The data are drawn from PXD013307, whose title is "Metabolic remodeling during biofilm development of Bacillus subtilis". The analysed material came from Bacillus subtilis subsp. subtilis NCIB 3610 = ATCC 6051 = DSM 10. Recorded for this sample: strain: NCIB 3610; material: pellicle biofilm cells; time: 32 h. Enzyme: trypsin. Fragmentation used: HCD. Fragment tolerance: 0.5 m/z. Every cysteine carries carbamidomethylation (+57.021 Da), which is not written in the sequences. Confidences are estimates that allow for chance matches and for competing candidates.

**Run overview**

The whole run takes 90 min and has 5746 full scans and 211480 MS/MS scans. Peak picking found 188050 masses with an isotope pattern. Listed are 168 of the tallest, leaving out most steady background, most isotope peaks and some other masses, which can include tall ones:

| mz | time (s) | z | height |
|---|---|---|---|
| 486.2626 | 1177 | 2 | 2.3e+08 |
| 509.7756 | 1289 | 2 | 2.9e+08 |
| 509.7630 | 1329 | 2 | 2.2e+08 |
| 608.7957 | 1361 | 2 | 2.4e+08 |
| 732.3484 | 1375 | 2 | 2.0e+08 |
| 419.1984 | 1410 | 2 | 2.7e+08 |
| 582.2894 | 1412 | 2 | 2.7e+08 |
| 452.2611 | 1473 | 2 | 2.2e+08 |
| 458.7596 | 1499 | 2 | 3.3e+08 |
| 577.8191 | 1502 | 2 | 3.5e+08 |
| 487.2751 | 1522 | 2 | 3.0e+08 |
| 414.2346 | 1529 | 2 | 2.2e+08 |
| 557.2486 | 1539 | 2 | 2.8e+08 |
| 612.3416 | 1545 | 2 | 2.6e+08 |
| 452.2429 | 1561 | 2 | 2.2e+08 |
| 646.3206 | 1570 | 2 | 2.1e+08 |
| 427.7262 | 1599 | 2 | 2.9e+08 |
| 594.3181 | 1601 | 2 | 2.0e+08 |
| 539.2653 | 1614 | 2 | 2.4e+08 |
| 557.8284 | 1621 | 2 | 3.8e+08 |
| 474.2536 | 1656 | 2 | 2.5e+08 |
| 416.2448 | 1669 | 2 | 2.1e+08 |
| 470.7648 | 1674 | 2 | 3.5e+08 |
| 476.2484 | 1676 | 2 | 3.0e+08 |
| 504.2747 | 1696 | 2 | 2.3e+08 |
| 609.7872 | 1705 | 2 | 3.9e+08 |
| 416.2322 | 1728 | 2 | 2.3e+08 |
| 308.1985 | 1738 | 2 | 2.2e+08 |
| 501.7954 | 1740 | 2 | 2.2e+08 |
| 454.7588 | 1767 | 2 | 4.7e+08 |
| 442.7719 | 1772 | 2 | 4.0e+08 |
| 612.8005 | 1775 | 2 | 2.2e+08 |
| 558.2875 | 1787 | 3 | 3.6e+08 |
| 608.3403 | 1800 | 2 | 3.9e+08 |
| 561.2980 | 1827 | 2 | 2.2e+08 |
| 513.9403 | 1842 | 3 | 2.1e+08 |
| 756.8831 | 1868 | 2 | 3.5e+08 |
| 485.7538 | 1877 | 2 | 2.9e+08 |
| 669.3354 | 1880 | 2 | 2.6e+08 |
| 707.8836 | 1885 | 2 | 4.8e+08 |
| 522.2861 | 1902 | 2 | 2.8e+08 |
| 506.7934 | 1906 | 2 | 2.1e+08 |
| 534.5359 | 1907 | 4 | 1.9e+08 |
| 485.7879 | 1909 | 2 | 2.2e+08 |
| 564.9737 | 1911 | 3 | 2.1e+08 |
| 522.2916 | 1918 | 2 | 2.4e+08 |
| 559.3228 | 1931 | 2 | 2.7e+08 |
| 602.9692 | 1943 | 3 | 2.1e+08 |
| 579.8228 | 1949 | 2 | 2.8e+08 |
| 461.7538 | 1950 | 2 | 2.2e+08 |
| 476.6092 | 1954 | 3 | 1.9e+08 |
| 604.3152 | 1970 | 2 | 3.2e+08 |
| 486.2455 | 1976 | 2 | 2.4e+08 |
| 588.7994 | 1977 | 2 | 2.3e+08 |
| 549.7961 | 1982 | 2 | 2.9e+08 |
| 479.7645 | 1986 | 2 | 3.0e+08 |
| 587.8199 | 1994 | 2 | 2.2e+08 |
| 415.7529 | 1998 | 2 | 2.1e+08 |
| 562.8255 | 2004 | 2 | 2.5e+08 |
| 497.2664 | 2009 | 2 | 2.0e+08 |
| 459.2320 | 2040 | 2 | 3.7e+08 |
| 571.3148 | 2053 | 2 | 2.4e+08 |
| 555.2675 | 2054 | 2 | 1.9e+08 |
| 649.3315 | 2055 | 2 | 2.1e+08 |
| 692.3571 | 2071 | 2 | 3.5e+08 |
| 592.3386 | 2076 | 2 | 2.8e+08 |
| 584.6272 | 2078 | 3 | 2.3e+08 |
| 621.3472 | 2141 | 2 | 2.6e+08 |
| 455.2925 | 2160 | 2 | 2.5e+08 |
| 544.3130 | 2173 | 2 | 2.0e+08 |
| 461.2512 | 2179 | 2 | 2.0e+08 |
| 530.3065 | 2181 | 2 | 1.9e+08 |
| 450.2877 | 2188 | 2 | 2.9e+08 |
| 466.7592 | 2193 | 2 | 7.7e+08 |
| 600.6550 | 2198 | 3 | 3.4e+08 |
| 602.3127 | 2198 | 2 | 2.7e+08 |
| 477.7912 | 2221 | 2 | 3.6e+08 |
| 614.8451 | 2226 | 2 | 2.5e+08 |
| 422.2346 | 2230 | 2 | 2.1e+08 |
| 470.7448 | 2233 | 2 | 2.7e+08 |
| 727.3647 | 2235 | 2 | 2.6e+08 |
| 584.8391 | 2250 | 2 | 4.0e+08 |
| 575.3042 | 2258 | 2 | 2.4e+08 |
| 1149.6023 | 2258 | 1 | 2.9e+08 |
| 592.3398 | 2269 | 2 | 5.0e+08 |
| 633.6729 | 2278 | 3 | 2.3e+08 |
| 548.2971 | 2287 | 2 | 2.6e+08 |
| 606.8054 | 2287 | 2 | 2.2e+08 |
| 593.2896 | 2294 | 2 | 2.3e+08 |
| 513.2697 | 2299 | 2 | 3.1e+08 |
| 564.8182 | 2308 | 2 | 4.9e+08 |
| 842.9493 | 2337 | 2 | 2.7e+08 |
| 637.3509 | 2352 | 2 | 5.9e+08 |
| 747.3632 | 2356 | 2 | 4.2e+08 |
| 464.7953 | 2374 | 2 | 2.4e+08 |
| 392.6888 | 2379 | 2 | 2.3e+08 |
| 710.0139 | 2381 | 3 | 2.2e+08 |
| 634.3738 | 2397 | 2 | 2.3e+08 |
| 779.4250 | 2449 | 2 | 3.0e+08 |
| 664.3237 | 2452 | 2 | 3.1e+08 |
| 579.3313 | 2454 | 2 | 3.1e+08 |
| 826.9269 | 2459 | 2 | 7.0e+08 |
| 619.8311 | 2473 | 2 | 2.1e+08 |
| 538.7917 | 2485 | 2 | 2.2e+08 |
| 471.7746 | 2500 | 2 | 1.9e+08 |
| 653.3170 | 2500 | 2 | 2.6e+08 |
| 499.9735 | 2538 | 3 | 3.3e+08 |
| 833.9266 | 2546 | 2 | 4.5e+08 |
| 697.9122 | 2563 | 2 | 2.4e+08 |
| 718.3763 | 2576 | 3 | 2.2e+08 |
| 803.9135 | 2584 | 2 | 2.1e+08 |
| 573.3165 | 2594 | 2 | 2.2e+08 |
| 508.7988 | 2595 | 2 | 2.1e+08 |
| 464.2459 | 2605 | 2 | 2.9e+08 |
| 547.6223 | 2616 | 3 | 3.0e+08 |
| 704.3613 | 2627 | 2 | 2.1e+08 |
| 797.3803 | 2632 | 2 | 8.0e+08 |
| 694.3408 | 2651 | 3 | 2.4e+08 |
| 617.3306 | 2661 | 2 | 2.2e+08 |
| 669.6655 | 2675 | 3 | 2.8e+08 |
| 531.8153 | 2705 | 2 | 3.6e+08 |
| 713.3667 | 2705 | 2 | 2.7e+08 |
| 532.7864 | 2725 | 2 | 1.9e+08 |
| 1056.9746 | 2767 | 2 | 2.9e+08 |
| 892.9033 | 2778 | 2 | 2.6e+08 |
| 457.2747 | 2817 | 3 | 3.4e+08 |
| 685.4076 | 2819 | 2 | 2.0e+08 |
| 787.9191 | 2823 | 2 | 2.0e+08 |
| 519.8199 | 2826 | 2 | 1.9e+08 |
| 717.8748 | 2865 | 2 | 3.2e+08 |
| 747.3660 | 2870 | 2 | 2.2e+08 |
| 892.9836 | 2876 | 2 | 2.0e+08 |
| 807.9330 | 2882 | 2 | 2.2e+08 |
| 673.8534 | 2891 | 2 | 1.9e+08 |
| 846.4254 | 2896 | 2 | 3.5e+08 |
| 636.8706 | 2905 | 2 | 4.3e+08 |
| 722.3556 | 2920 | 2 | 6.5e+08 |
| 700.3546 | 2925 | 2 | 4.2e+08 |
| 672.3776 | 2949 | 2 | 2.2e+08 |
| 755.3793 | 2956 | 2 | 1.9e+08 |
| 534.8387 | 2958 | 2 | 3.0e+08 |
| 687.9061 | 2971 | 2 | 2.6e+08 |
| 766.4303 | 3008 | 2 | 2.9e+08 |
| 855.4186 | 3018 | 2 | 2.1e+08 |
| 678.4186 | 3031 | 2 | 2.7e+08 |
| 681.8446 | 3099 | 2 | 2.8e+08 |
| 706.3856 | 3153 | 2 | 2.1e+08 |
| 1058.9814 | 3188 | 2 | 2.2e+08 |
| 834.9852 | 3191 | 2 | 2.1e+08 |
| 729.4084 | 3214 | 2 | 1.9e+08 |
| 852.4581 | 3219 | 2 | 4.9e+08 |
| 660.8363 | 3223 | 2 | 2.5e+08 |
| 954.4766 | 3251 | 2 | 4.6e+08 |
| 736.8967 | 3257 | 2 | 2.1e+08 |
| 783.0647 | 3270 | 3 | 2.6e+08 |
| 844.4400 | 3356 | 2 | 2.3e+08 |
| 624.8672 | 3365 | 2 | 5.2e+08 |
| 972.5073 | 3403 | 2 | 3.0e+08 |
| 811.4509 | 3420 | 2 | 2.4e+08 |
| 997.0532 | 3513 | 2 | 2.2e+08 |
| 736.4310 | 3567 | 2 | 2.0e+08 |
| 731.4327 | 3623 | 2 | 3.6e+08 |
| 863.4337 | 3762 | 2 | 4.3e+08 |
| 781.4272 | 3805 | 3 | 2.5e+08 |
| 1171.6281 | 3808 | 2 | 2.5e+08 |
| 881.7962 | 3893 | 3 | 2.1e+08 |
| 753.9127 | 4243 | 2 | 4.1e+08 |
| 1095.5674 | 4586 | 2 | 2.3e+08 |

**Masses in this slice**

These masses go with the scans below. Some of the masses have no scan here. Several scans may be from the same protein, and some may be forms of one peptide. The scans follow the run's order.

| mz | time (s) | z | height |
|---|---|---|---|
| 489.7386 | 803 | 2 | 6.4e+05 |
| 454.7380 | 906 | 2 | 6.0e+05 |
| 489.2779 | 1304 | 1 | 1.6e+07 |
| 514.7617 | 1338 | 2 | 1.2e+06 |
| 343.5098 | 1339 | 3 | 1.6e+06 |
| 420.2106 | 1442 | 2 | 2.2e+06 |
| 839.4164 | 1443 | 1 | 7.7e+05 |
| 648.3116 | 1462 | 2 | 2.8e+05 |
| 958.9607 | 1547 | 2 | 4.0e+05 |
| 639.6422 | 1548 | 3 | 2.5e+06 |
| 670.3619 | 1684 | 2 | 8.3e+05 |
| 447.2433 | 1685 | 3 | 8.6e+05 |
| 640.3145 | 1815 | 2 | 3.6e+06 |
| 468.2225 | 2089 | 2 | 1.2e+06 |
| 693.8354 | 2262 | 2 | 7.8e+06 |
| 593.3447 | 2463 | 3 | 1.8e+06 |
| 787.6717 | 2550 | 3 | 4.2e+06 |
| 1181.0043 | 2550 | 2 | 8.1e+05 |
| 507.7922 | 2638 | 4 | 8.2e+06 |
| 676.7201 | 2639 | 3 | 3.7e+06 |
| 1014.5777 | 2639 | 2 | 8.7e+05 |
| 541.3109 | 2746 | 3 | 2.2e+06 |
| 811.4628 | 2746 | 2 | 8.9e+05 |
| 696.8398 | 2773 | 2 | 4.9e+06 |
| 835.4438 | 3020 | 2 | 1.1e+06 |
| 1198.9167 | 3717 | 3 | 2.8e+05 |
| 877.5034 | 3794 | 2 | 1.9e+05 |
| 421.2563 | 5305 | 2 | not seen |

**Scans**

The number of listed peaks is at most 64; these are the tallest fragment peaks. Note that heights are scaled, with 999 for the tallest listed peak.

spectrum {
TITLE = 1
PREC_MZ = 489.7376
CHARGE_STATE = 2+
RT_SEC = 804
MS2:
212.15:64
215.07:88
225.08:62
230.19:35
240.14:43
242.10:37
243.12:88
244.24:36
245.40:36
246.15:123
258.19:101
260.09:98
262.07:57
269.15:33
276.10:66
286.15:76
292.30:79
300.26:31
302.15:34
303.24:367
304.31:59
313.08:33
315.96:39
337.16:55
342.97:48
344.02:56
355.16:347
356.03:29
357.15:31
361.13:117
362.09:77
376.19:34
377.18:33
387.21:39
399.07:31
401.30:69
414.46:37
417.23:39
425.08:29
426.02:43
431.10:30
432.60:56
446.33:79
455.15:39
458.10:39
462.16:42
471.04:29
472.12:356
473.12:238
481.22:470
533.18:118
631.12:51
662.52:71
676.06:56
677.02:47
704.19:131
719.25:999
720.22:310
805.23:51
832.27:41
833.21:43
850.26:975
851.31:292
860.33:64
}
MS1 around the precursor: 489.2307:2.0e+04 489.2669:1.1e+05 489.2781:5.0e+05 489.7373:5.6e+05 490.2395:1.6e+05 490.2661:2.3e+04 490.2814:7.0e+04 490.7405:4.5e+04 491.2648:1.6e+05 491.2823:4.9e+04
Top hit: KMGETEQR
Match confidence: 0.99
Ion assignments: {"b2-18": 242.10, "b2-17": 243.12, "y4-18(2+)": 258.19, "b2": 260.09, "y2-17": 286.15, "y2": 303.24, "y4": 533.18, "y6": 719.25, "y6+i": 720.22, "y7-18": 832.27, "y7": 850.26, "y7+i": 851.31}

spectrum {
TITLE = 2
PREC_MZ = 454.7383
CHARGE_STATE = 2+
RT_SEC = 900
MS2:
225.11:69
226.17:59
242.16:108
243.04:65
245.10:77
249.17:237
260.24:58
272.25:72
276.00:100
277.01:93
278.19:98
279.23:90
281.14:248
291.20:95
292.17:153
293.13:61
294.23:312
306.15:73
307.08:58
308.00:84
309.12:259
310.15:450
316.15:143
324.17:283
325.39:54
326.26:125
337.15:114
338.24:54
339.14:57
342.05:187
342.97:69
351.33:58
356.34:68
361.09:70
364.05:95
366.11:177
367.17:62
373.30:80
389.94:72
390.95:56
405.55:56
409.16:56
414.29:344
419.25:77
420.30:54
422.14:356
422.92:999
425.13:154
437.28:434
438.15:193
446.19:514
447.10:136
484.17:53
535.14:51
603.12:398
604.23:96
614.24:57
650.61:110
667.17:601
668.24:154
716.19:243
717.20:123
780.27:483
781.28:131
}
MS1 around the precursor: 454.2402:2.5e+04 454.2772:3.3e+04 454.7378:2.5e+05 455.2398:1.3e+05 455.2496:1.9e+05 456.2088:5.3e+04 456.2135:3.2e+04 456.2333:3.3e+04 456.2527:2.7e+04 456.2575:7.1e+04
Top hit: KINQM(ox)MK
Match confidence: 0.80
Other candidates: KINQMM(ox)K (prob. 0.15)
Localization is not certain.
Ion assignments, taking the likeliest candidate: {"b2-17": 225.11, "b2": 242.16, "y2": 278.19, "b3-17": 339.14, "b3": 356.34, "y3": 425.13, "b4": 484.17, "b5-17": 614.24, "y5": 667.17, "y5+i": 668.24, "y6": 780.27, "y6+i": 781.28}

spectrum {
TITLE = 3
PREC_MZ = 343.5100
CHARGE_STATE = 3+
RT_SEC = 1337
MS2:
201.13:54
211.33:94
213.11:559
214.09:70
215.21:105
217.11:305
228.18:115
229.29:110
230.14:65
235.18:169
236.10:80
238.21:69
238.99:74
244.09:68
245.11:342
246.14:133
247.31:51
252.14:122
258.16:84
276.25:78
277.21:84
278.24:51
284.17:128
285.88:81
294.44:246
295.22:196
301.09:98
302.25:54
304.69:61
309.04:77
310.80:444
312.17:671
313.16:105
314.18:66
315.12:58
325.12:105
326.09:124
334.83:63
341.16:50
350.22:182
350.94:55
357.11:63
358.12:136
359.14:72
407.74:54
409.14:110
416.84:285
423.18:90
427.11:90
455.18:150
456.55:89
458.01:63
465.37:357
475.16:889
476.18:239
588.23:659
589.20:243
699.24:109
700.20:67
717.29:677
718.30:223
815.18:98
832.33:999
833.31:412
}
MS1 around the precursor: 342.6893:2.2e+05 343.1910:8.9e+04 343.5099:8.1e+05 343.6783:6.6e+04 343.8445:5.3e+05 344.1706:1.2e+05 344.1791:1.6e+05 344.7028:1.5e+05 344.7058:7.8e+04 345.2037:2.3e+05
Top hit: VPDELYHR
Match confidence: 0.99
Ion assignments: {"y3(2+)": 238.21, "a3": 284.17, "y7(3+)": 310.80, "y2 or b3": 312.17, "b6-18(2+) or y5-18(2+)": 350.22, "y6(2+)": 416.84, "y7(2+)": 465.37, "y3": 475.16, "y3+i": 476.18, "y4": 588.23, "y4+i": 589.20, "y5 or b6": 717.29, "y6": 832.33, "y6+i": 833.31}

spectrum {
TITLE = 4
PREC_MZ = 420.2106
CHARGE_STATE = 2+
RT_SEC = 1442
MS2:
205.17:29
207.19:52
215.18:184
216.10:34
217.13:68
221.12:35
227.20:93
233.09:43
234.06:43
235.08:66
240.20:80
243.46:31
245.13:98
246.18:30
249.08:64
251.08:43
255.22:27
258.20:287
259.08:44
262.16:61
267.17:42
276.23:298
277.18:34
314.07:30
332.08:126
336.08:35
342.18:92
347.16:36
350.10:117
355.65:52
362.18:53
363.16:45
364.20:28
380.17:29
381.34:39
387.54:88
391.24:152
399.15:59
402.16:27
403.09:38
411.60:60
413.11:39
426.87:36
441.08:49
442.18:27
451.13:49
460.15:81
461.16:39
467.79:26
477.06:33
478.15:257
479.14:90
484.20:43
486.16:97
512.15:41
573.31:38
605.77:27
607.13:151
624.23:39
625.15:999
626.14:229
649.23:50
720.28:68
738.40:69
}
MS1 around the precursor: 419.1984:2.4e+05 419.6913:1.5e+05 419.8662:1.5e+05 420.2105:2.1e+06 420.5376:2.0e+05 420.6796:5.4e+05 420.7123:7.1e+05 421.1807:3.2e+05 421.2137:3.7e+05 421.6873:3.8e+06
Top hit: TIFSDEK
Match confidence: 0.99
Ion assignments: {"b2": 215.18, "y2-18": 258.20, "y2": 276.23, "b3": 362.18, "y3": 391.24, "y4-18": 460.15, "y4": 478.15, "y4+i": 479.14, "y5": 625.15, "y5+i": 626.14, "y6": 738.40}

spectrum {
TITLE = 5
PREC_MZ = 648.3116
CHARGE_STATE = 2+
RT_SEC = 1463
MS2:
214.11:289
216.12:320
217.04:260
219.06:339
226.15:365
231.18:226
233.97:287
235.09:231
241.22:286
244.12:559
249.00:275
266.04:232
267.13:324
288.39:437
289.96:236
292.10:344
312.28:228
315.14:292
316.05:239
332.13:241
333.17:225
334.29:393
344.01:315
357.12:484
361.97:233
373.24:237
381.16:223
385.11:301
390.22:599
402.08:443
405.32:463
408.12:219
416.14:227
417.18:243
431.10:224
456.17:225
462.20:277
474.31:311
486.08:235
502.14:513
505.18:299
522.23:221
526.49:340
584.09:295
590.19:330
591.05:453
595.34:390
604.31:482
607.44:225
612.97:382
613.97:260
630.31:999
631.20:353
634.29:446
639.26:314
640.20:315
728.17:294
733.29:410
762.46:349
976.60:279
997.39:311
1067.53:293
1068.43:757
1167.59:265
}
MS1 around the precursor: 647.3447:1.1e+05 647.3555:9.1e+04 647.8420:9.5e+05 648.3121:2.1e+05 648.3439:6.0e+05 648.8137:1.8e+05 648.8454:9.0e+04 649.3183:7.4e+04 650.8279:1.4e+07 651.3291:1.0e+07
Top hit: QSLSM(ox)VEDSGVK
Match confidence: 0.90
Ion assignments: {"b2": 216.12, "b3-17": 312.28, "y4-17": 373.24, "y4": 390.22, "b4": 416.14, "y5": 505.18, "y6": 634.29, "p-18(2+)": 639.26, "y7": 733.29, "y11": 1167.59}

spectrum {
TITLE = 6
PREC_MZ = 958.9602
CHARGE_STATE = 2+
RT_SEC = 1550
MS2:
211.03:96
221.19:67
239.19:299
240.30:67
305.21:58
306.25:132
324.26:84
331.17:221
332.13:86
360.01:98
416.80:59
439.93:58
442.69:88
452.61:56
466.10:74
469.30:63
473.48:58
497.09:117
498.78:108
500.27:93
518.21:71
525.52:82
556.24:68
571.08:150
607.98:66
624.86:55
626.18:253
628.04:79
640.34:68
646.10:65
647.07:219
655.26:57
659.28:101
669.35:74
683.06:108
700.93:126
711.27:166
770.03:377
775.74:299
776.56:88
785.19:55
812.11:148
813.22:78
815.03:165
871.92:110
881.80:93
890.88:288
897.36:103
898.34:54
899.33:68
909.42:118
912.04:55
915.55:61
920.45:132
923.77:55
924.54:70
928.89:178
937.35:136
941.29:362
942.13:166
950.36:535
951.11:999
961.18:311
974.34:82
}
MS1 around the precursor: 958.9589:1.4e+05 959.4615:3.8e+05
Top hit: HTEEEGQYELIAGERR
Match confidence: 0.99
Ion assignments: {"a2": 211.03, "b2-18": 221.19, "b2": 239.19, "y2": 331.17, "b4": 497.09, "y4-17": 500.27, "b5": 626.18, "a6": 655.26, "b6": 683.06, "p-18(2+)": 950.36, "b8": 974.34}

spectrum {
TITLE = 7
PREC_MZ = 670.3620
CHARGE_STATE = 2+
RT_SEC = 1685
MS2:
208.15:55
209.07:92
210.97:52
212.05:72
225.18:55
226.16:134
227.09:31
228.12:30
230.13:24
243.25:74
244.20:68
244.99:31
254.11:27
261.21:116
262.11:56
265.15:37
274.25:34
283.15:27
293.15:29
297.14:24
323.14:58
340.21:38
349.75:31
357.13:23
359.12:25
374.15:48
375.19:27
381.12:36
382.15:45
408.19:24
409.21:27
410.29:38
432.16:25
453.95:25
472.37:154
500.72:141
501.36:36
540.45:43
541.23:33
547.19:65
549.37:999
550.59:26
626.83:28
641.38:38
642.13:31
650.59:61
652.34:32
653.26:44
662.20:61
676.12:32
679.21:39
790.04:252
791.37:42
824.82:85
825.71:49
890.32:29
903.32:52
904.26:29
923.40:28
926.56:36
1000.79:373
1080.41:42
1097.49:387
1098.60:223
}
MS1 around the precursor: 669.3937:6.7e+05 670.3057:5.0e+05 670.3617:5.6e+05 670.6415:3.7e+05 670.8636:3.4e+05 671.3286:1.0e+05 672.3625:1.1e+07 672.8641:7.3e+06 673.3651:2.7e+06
Top hit: KNPPINEQMLR
Match confidence: 0.99
Ion assignments: {"b2-18": 225.18, "b2-17": 226.16, "b2": 243.25, "b3-17": 323.14, "b3": 340.21, "a4": 409.21, "y8(2+)": 500.72, "y4": 547.19, "y9(2+)": 549.37, "y5": 676.12, "y6": 790.04, "y8": 1000.79, "y9": 1097.49, "y9+i": 1098.60}

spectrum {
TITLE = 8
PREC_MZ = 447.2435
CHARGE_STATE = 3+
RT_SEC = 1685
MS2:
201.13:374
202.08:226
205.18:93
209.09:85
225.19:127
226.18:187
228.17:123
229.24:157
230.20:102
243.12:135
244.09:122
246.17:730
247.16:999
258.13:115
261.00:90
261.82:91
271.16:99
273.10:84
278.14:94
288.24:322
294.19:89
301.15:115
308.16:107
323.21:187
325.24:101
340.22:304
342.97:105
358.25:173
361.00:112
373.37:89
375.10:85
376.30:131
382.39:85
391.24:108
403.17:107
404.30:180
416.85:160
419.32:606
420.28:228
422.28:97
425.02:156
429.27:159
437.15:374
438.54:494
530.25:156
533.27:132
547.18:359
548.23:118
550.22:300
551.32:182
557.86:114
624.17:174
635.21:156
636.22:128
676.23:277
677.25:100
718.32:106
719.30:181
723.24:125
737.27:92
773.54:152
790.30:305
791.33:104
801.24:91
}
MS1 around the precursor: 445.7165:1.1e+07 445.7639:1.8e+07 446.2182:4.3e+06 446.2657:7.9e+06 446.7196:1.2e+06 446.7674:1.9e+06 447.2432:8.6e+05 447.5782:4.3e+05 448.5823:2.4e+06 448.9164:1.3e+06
Same neutral mass as scan 7, in a different charge state and at about the same time. Shared peaks include scan 7's b2, b3, y4, y5 and y6.
Top hit: KNPPINEQMLR
Match confidence: 0.99
Ion assignments: {"b2": 243.12, "y2": 288.24, "b3": 340.22, "y3": 419.32, "y3+i": 420.28, "b4": 437.15, "y4": 547.18, "y4+i": 548.23, "b5": 550.22, "y5": 676.23, "y5+i": 677.25, "y6": 790.30, "y6+i": 791.33}

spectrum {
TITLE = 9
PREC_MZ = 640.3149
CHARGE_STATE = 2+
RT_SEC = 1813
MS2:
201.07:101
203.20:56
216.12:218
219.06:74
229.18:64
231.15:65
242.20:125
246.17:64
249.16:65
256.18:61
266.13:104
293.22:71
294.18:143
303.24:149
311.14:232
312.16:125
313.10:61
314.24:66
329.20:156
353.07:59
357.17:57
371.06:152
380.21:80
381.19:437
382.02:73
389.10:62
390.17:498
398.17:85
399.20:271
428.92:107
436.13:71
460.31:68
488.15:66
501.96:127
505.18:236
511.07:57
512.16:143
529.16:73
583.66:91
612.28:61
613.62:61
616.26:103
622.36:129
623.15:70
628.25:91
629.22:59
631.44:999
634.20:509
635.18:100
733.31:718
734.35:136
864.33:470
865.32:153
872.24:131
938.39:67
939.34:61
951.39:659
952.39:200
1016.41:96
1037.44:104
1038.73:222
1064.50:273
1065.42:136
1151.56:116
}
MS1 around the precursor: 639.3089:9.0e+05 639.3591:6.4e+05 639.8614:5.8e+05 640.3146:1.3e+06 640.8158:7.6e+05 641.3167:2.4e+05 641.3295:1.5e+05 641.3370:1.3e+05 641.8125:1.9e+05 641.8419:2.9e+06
Against scan 5, the neutral mass is about 15.99 Da lighter. Recurring here: scan 5's b2, y4, y5, y6 and y7. Moved by the same mass: scan 5's y11 to 1151.56.
Top hit: QSLSMVEDSGVK
Match confidence: 0.99
Ion assignments: {"b2": 216.12, "y2-17": 229.18, "y2": 246.17, "y3": 303.24, "b3-18": 311.14, "b3": 329.20, "y4": 390.17, "b4-18": 398.17, "b4-17": 399.20, "y5-17": 488.15, "y5": 505.18, "b5-18": 529.16, "y6-18": 616.26, "b6-18": 628.25, "p-18(2+)": 631.44, "y6": 634.20, "y6+i": 635.18, "y7": 733.31, "y7+i": 734.35, "y8": 864.33, "y8+i": 865.32, "b8-18": 872.24, "y9": 951.39, "y9+i": 952.39, "b10-18": 1016.41, "y10": 1064.50, "y10+i": 1065.42, "y11": 1151.56}

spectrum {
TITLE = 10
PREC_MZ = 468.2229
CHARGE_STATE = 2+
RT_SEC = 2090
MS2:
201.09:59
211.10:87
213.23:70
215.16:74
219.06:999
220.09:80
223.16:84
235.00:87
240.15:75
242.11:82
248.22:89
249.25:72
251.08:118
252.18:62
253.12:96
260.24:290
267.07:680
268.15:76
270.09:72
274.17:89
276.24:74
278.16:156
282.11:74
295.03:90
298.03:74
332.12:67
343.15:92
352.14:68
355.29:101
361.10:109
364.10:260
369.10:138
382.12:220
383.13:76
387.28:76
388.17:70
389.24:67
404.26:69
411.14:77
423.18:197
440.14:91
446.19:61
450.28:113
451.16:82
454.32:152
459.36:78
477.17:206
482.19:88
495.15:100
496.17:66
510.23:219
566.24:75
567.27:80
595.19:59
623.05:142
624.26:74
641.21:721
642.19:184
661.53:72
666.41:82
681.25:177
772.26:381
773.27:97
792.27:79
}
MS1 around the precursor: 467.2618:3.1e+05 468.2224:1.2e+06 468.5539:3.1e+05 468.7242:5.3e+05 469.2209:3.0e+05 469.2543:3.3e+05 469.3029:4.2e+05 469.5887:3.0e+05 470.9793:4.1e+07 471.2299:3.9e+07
Top hit: YMMSYLK
Match confidence: 0.99
Ion assignments: {"y2-18": 242.11, "y2": 260.24, "a2": 267.07, "b2": 295.03, "y3": 423.18, "b4-18": 495.15, "y4": 510.23, "y5": 641.21, "y5+i": 642.19, "y6": 772.26, "y6+i": 773.27}

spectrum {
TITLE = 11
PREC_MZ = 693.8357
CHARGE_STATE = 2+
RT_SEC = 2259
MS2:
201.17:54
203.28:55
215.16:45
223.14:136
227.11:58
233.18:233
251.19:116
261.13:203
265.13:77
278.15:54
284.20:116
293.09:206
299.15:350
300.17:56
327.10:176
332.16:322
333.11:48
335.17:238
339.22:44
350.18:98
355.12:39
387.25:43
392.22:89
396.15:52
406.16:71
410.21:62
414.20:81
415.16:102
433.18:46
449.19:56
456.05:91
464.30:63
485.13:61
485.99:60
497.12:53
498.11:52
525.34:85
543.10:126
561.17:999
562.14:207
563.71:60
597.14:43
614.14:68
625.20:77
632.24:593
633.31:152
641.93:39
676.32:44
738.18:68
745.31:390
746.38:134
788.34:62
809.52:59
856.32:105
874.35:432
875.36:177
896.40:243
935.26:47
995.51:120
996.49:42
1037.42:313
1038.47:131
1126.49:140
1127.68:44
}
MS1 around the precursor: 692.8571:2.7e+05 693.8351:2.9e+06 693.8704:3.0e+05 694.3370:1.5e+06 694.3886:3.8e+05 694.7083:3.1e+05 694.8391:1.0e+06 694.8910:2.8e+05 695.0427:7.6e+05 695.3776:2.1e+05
Top hit: VSYYEIAPEGMK
Match confidence: 0.99
Ion assignments: {"y2-17": 261.13, "y2": 278.15, "b3-18": 332.16, "y3": 335.17, "b3": 350.18, "y4": 464.30, "a4": 485.13, "y5-18": 543.10, "y5": 561.17, "y5+i": 562.14, "b5-17": 625.20, "y6": 632.24, "y6+i": 633.31, "y7": 745.31, "y7+i": 746.38, "y8-18": 856.32, "y8": 874.35, "y8+i": 875.36, "y9": 1037.42, "y9+i": 1038.47}

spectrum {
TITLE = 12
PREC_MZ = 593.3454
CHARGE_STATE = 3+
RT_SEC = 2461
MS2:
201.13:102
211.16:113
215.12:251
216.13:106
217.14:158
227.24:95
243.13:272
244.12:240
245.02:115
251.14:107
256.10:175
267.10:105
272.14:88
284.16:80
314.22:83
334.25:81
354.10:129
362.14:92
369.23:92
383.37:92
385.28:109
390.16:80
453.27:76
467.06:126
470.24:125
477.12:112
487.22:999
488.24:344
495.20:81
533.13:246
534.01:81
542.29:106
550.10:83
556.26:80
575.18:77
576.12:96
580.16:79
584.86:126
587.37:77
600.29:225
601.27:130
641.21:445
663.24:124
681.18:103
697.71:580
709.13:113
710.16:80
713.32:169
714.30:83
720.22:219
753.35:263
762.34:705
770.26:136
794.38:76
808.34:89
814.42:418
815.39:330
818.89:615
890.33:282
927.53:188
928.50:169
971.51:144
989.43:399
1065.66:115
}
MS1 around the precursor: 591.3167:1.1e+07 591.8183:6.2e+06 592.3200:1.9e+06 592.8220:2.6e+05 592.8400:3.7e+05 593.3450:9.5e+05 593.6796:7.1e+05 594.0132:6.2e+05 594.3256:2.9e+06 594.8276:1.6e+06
Top hit: AALELSEHITLIPSKR
Match confidence: 0.99
Ion assignments: {"b3": 256.10, "b4": 385.28, "y3": 390.16, "y4-17 or a5": 470.24, "y4": 487.22, "y4+i": 488.24, "b10(2+) or y9(2+)": 533.13, "p-18(3+)": 587.37, "y5": 600.29, "y11(2+)": 641.21, "y12(2+)": 697.71, "y6": 713.32, "y13(2+)": 762.34, "y7": 814.42, "y14(2+)": 818.89, "y8": 927.53}

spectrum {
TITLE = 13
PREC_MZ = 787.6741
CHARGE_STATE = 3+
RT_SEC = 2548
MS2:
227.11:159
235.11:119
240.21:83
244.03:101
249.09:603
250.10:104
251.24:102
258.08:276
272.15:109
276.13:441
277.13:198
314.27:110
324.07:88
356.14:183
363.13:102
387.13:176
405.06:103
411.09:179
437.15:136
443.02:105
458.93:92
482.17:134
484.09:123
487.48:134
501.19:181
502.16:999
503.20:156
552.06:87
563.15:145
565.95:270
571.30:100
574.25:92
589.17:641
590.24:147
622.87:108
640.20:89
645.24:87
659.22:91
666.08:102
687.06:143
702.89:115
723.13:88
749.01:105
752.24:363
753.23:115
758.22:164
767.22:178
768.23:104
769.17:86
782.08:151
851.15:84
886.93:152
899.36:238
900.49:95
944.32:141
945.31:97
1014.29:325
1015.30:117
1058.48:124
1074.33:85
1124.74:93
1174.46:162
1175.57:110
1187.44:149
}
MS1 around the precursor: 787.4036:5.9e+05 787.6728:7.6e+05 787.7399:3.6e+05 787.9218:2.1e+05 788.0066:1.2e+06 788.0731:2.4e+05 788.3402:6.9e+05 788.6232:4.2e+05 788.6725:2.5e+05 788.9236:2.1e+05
Top hit: IYCLHAWNECDFYSPEEK
Match confidence: 0.99
Ion assignments: {"a2": 249.09, "y2-18": 258.08, "y2": 276.13, "y3-18": 387.13, "y3": 405.06, "b3": 437.15, "y4": 502.16, "y4+i": 503.20, "y5": 589.17, "y5+i": 590.24, "b5": 687.06, "y6": 752.24, "y6+i": 753.23, "b6": 758.22, "b13(2+)": 886.93, "y7": 899.36, "y7+i": 900.49, "b7": 944.32, "b7+i": 945.31, "y8": 1014.29, "y8+i": 1015.30, "b8": 1058.48, "y17(2+)": 1124.74, "y9": 1174.46, "y9+i": 1175.57, "b9": 1187.44}

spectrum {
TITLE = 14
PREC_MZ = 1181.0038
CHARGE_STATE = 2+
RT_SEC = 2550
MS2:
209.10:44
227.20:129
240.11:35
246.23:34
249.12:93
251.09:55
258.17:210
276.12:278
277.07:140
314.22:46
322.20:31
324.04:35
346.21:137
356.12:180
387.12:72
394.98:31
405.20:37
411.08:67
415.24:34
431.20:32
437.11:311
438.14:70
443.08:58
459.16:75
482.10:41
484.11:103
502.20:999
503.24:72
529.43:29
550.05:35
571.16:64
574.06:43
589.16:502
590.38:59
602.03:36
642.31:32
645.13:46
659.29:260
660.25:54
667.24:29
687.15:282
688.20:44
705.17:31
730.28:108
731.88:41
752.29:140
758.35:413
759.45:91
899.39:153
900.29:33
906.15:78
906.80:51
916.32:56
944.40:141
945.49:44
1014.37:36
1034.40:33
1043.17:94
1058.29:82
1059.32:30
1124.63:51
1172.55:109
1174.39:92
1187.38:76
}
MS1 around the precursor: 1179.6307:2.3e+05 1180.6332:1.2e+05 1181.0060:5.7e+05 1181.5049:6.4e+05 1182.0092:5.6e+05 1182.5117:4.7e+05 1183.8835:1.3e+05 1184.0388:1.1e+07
The same neutral mass as scan 13, in a different charge state and at about the same time. Recurring here: scan 13's y2, y3, y4, y5, y6, y7, y8 and y9.
Top hit: IYCLHAWNECDFYSPEEK
Match confidence: 0.99
Ion assignments: {"a2": 249.12, "y2-18": 258.17, "y2": 276.12, "b2": 277.07, "y3-18": 387.12, "y3": 405.20, "b3": 437.11, "b3+i": 438.14, "y4-18": 484.11, "y4": 502.20, "y4+i": 503.24, "b4": 550.05, "y5-18": 571.16, "y5": 589.16, "a5": 659.29, "b5": 687.15, "b5+i": 688.20, "a6": 730.28, "y6": 752.29, "b6": 758.35, "b6+i": 759.45, "y7": 899.39, "y7+i": 900.29, "a7": 916.32, "b7": 944.40, "b7+i": 945.49, "y8": 1014.37, "y16(2+) or b16(2+)": 1043.17, "b8": 1058.29, "b8+i": 1059.32, "y9": 1174.39, "b9": 1187.38}

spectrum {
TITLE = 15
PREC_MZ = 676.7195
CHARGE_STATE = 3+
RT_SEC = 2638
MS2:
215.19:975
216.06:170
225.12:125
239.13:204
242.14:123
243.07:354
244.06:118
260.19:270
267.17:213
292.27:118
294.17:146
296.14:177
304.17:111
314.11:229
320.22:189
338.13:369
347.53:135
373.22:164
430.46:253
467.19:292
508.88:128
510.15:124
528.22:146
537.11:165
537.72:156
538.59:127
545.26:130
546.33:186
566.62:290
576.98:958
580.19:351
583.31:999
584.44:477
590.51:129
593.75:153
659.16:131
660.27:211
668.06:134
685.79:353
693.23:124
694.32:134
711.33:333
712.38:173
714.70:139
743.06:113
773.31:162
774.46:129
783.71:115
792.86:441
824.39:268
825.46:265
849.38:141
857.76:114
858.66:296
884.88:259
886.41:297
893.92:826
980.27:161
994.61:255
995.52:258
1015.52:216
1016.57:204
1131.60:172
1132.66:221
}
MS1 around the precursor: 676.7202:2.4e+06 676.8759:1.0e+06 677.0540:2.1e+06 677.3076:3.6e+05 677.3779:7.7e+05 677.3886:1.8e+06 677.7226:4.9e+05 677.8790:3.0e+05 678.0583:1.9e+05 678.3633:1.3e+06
Top hit: ELAMTIHTHGIIQPIVVR
Match confidence: 0.99
Ion assignments: {"a2": 215.19, "b2": 243.07, "y5(2+)": 292.27, "b3-18": 296.14, "b3": 314.11, "y3": 373.22, "b5-18": 528.22, "b10(2+) or b5": 546.33, "y5": 583.31, "y5+i": 584.44, "b11-18(2+)": 593.75, "b12(2+) or b6": 659.16, "y12(2+)": 685.79, "y6-17": 694.32, "y6": 711.33, "y6+i": 712.38, "y14(2+)": 792.86, "y7": 824.39, "y16(2+)": 893.92, "y9": 994.61, "y10": 1131.60}

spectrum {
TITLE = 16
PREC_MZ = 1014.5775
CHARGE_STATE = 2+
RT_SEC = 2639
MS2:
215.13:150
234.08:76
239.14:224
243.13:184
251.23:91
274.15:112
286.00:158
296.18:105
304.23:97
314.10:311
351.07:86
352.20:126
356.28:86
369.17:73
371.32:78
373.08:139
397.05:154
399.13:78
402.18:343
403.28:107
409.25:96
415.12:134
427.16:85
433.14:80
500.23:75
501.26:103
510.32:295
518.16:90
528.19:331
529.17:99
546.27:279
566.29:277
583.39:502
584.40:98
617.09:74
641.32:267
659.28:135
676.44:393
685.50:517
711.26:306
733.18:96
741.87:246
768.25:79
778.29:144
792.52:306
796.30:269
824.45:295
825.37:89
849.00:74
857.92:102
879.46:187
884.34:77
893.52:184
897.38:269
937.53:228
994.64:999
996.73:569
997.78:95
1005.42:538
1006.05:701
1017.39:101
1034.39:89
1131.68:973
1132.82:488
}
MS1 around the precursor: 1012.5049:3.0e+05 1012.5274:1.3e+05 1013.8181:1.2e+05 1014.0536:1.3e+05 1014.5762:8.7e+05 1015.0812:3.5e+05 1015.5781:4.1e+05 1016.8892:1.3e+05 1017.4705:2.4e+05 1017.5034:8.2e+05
Same neutral mass as scan 15, at another charge and at about the same time. The peaks in common include scan 15's y5, y6, y7, y9, y10, y12(2+), y14(2+) and y16(2+).
Top hit: ELAMTIHTHGIIQPIVVR
Match confidence: 0.99
Ion assignments: {"a2": 215.13, "b2": 243.13, "y2": 274.15, "b3-18": 296.18, "b3": 314.10, "y3": 373.08, "b4-18": 427.16, "a5": 518.16, "b5-18": 528.19, "b5-18+i": 529.17, "b5": 546.27, "y5-17 or y10(2+)": 566.29, "y5": 583.39, "y5+i": 584.40, "y11(2+)": 617.09, "b6-18": 641.32, "b6": 659.28, "y12(2+)": 685.50, "y6": 711.26, "y13(2+)": 741.87, "a7": 768.25, "b7-18": 778.29, "y14(2+)": 792.52, "b7": 796.30, "y7": 824.45, "y7+i": 825.37, "y15-18(2+)": 849.00, "y15(2+)": 857.92, "b8-18": 879.46, "y16(2+)": 893.52, "b8": 897.38, "y8": 937.53, "y9": 994.64, "p-18(2+)": 1006.05, "b9": 1034.39, "y10": 1131.68, "y10+i": 1132.82}

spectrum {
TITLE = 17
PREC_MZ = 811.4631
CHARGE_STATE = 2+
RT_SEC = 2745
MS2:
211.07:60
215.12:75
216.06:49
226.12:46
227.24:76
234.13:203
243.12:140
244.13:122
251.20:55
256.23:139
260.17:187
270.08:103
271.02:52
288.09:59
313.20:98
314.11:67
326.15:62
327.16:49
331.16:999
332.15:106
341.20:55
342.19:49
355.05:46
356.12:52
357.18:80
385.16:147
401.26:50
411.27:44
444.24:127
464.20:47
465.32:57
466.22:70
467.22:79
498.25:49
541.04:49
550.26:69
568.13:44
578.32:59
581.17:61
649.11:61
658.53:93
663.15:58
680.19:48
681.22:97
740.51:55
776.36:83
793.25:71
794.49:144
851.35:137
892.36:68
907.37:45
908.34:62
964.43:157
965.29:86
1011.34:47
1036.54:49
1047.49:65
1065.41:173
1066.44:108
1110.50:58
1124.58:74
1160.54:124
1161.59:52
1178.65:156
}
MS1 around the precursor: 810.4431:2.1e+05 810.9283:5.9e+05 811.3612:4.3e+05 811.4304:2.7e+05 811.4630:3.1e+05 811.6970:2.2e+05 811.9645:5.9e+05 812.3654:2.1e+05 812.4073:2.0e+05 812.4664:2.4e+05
Relative to scan 12, this peptide measures about 156.10 Da lighter. The peaks in common include that scan's b3 and b4. Moved by the same mass, divided by the ion's charge: that scan's y3 to 234.13 (y2 here), y4 to 331.16 (y3 here), y5 to 444.24 (y4 here), y7 to 658.53 (y6 here), y14(2+) to 740.51 (y13(2+) here).
Top hit: AALELSEHITLIPSK
Match confidence: 0.99
Ion assignments: {"y2": 234.13, "b3": 256.23, "y3-18": 313.20, "y3": 331.16, "a4": 357.18, "b4": 385.16, "y4": 444.24, "b5": 498.25, "y6": 658.53, "y13(2+)": 740.51, "b8": 851.35, "b9": 964.43, "b9+i": 965.29, "b10-18": 1047.49, "b10": 1065.41, "b10+i": 1066.44, "y10": 1124.58, "b11-18": 1160.54, "b11-18+i": 1161.59, "b11": 1178.65}

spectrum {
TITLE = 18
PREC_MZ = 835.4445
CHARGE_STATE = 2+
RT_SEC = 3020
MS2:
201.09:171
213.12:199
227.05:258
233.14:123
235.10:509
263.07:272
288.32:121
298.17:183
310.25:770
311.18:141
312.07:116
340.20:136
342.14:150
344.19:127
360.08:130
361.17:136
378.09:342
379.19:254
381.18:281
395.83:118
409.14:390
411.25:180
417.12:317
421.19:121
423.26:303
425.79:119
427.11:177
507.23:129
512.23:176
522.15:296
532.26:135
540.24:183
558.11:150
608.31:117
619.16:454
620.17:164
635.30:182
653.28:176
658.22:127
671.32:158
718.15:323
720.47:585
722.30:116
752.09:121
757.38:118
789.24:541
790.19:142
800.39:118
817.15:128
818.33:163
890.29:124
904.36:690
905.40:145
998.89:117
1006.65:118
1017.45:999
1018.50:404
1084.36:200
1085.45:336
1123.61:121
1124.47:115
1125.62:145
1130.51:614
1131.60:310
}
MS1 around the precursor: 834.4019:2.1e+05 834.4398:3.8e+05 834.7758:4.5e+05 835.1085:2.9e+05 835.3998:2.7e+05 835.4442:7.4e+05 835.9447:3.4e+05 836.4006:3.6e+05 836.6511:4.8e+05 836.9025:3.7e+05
Top hit: ETPVLILDAVSDQNR
Match confidence: 0.50
Other candidates: ETPVLLLDAVSDQNR (prob. 0.50)
The sequence fits with Ile and with Leu.
Ion assignments, taking the likeliest candidate: {"b4-18": 409.14, "y3": 417.12, "b4": 427.11, "a5": 512.23, "b5-18": 522.15, "y4": 532.26, "b5": 540.24, "y5": 619.16, "y5+i": 620.17, "b6-18": 635.30, "b6": 653.28, "y6": 718.15, "y13(2+)": 720.47, "y7": 789.24, "y7+i": 790.19, "y8": 904.36, "y8+i": 905.40, "y9": 1017.45, "y9+i": 1018.50, "y10": 1130.51, "y10+i": 1131.60}

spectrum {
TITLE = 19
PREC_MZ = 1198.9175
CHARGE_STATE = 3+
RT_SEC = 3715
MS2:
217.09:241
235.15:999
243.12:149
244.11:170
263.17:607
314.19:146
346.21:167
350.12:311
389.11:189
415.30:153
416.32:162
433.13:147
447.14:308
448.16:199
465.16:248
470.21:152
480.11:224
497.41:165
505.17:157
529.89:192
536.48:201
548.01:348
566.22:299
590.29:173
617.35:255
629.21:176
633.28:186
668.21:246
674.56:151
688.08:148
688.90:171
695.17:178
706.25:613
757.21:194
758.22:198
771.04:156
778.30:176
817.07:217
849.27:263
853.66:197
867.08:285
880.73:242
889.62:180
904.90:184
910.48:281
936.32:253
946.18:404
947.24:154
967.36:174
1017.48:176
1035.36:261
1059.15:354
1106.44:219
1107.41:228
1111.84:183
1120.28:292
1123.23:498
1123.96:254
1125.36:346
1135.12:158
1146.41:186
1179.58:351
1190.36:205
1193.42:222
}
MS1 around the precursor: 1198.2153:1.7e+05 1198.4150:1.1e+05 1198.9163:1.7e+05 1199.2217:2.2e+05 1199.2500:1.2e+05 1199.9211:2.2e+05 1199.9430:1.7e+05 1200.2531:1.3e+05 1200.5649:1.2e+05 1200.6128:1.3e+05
Top hit: DFSDTETASVALIENLQREELSSIEEAHAYAR
Match confidence: 0.99
Ion assignments: {"a2": 235.15, "b2": 263.17, "b3": 350.12, "b4-18": 447.14, "b4": 465.16, "y4": 480.11, "b5": 566.22, "y5": 617.35, "y17(3+)": 668.21, "b6": 695.17, "y18(3+)": 706.25, "b7-18": 778.30, "b8-18": 849.27, "y24(3+)": 910.48, "y8": 946.18, "y8+i": 947.24, "b10-18": 1035.36, "b11-18": 1106.44, "y19(2+)": 1123.23, "b20(2+)": 1125.36, "y10": 1146.41, "y20(2+)": 1179.58}

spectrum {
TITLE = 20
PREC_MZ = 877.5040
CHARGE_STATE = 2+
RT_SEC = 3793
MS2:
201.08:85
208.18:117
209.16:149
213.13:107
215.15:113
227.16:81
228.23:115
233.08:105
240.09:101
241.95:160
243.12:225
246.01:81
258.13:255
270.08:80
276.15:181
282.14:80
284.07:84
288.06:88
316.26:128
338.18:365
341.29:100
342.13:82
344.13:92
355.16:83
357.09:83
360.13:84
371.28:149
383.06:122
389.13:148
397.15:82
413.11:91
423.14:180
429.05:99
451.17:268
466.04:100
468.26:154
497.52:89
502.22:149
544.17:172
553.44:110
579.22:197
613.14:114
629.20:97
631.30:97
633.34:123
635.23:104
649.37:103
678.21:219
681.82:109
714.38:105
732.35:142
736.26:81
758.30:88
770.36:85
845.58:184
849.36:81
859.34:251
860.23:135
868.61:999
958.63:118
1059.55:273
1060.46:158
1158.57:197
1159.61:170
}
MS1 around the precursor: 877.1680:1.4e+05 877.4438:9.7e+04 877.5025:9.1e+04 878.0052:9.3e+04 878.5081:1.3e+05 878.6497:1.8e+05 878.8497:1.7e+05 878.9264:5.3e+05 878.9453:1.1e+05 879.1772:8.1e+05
Top hit: QPELQVTLLTEIIEK
Match confidence: 0.99
Ion assignments: {"b2-18": 208.18, "b2-17": 209.16, "y2": 276.15, "b3-17": 338.18, "b3": 355.16, "y3": 389.13, "b4-17": 451.17, "b4": 468.26, "y4": 502.22, "b5-17": 579.22, "y5": 631.30, "b6-17": 678.21, "y6-18": 714.38, "y6": 732.35, "y7": 845.58, "p-18(2+)": 868.61, "y8": 958.63, "y9": 1059.55, "y9+i": 1060.46, "y10": 1158.57, "y10+i": 1159.61}

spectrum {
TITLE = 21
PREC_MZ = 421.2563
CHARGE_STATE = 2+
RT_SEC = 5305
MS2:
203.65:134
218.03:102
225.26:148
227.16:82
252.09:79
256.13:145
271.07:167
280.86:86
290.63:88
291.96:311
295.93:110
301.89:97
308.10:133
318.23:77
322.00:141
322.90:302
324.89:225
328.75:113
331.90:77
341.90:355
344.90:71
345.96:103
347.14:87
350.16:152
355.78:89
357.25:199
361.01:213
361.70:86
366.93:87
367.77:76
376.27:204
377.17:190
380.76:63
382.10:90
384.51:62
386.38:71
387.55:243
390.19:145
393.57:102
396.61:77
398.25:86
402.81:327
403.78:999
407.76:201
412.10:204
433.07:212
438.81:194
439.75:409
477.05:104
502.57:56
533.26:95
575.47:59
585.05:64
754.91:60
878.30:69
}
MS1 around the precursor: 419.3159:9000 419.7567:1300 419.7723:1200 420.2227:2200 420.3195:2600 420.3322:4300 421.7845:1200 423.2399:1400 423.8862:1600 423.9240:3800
Top hit: no confident match

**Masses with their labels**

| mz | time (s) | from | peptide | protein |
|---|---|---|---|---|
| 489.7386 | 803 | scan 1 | KMGETEQR | ydfG |
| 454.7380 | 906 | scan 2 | KINQM(ox)MK (site uncertain) | yneF |
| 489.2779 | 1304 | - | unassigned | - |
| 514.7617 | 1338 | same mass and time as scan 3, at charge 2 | VPDELYHR | ydfG |
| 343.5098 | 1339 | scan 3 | VPDELYHR | ydfG |
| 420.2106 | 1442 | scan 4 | TIFSDEK | noc |
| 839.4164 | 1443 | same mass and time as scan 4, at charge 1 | TIFSDEK | noc |
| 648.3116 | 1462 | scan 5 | QSLSM(ox)VEDSGVK | noc |
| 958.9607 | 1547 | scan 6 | HTEEEGQYELIAGERR | noc |
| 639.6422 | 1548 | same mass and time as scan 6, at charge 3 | HTEEEGQYELIAGERR | noc |
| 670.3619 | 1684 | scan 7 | KNPPINEQMLR | yneF |
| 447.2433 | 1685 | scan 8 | KNPPINEQMLR | yneF |
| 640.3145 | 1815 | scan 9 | QSLSMVEDSGVK | noc |
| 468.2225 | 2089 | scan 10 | YMMSYLK | yneF |
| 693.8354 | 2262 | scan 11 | VSYYEIAPEGMK | ydfG |
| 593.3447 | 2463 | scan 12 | AALELSEHITLIPSKR | ydfG |
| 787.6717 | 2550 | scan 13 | IYCLHAWNECDFYSPEEK | ydfG |
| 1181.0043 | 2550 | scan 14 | IYCLHAWNECDFYSPEEK | ydfG |
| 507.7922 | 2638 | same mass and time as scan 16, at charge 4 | ELAMTIHTHGIIQPIVVR | noc |
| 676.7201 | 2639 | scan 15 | ELAMTIHTHGIIQPIVVR | noc |
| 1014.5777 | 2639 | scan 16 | ELAMTIHTHGIIQPIVVR | noc |
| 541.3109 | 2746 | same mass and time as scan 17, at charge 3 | AALELSEHITLIPSK | ydfG |
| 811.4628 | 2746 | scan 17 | AALELSEHITLIPSK | ydfG |
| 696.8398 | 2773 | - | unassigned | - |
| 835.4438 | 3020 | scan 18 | ETPVLILDAVSDQNR (I or L uncertain) | ybdG |
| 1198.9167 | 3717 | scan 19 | DFSDTETASVALIENLQREELSSIEEAHAYAR | noc |
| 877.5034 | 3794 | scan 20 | QPELQVTLLTEIIEK | noc |
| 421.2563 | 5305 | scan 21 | unassigned | - |

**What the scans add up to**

- Scans 1, 3, 11, 12, 13, 14 and 17: 6 peptides of Uncharacterized protein YdfG (ydfG, P96684). These scans cover residues 5-16 and 61-110 of its 147 residues.
- Scans 2, 7, 8 and 10: 3 peptides of UPF0154 protein YneF (yneF, P45708). These scans cover residues 28-45 and 59-65 of its 72 residues.
- Scans 4, 5, 6, 9, 15, 16, 19 and 20: 6 peptides of Nucleoid occlusion protein (noc, P37524). These scans cover residues 47-53, 56-89, 107-138, 196-210 and 252-263 of its 283 residues.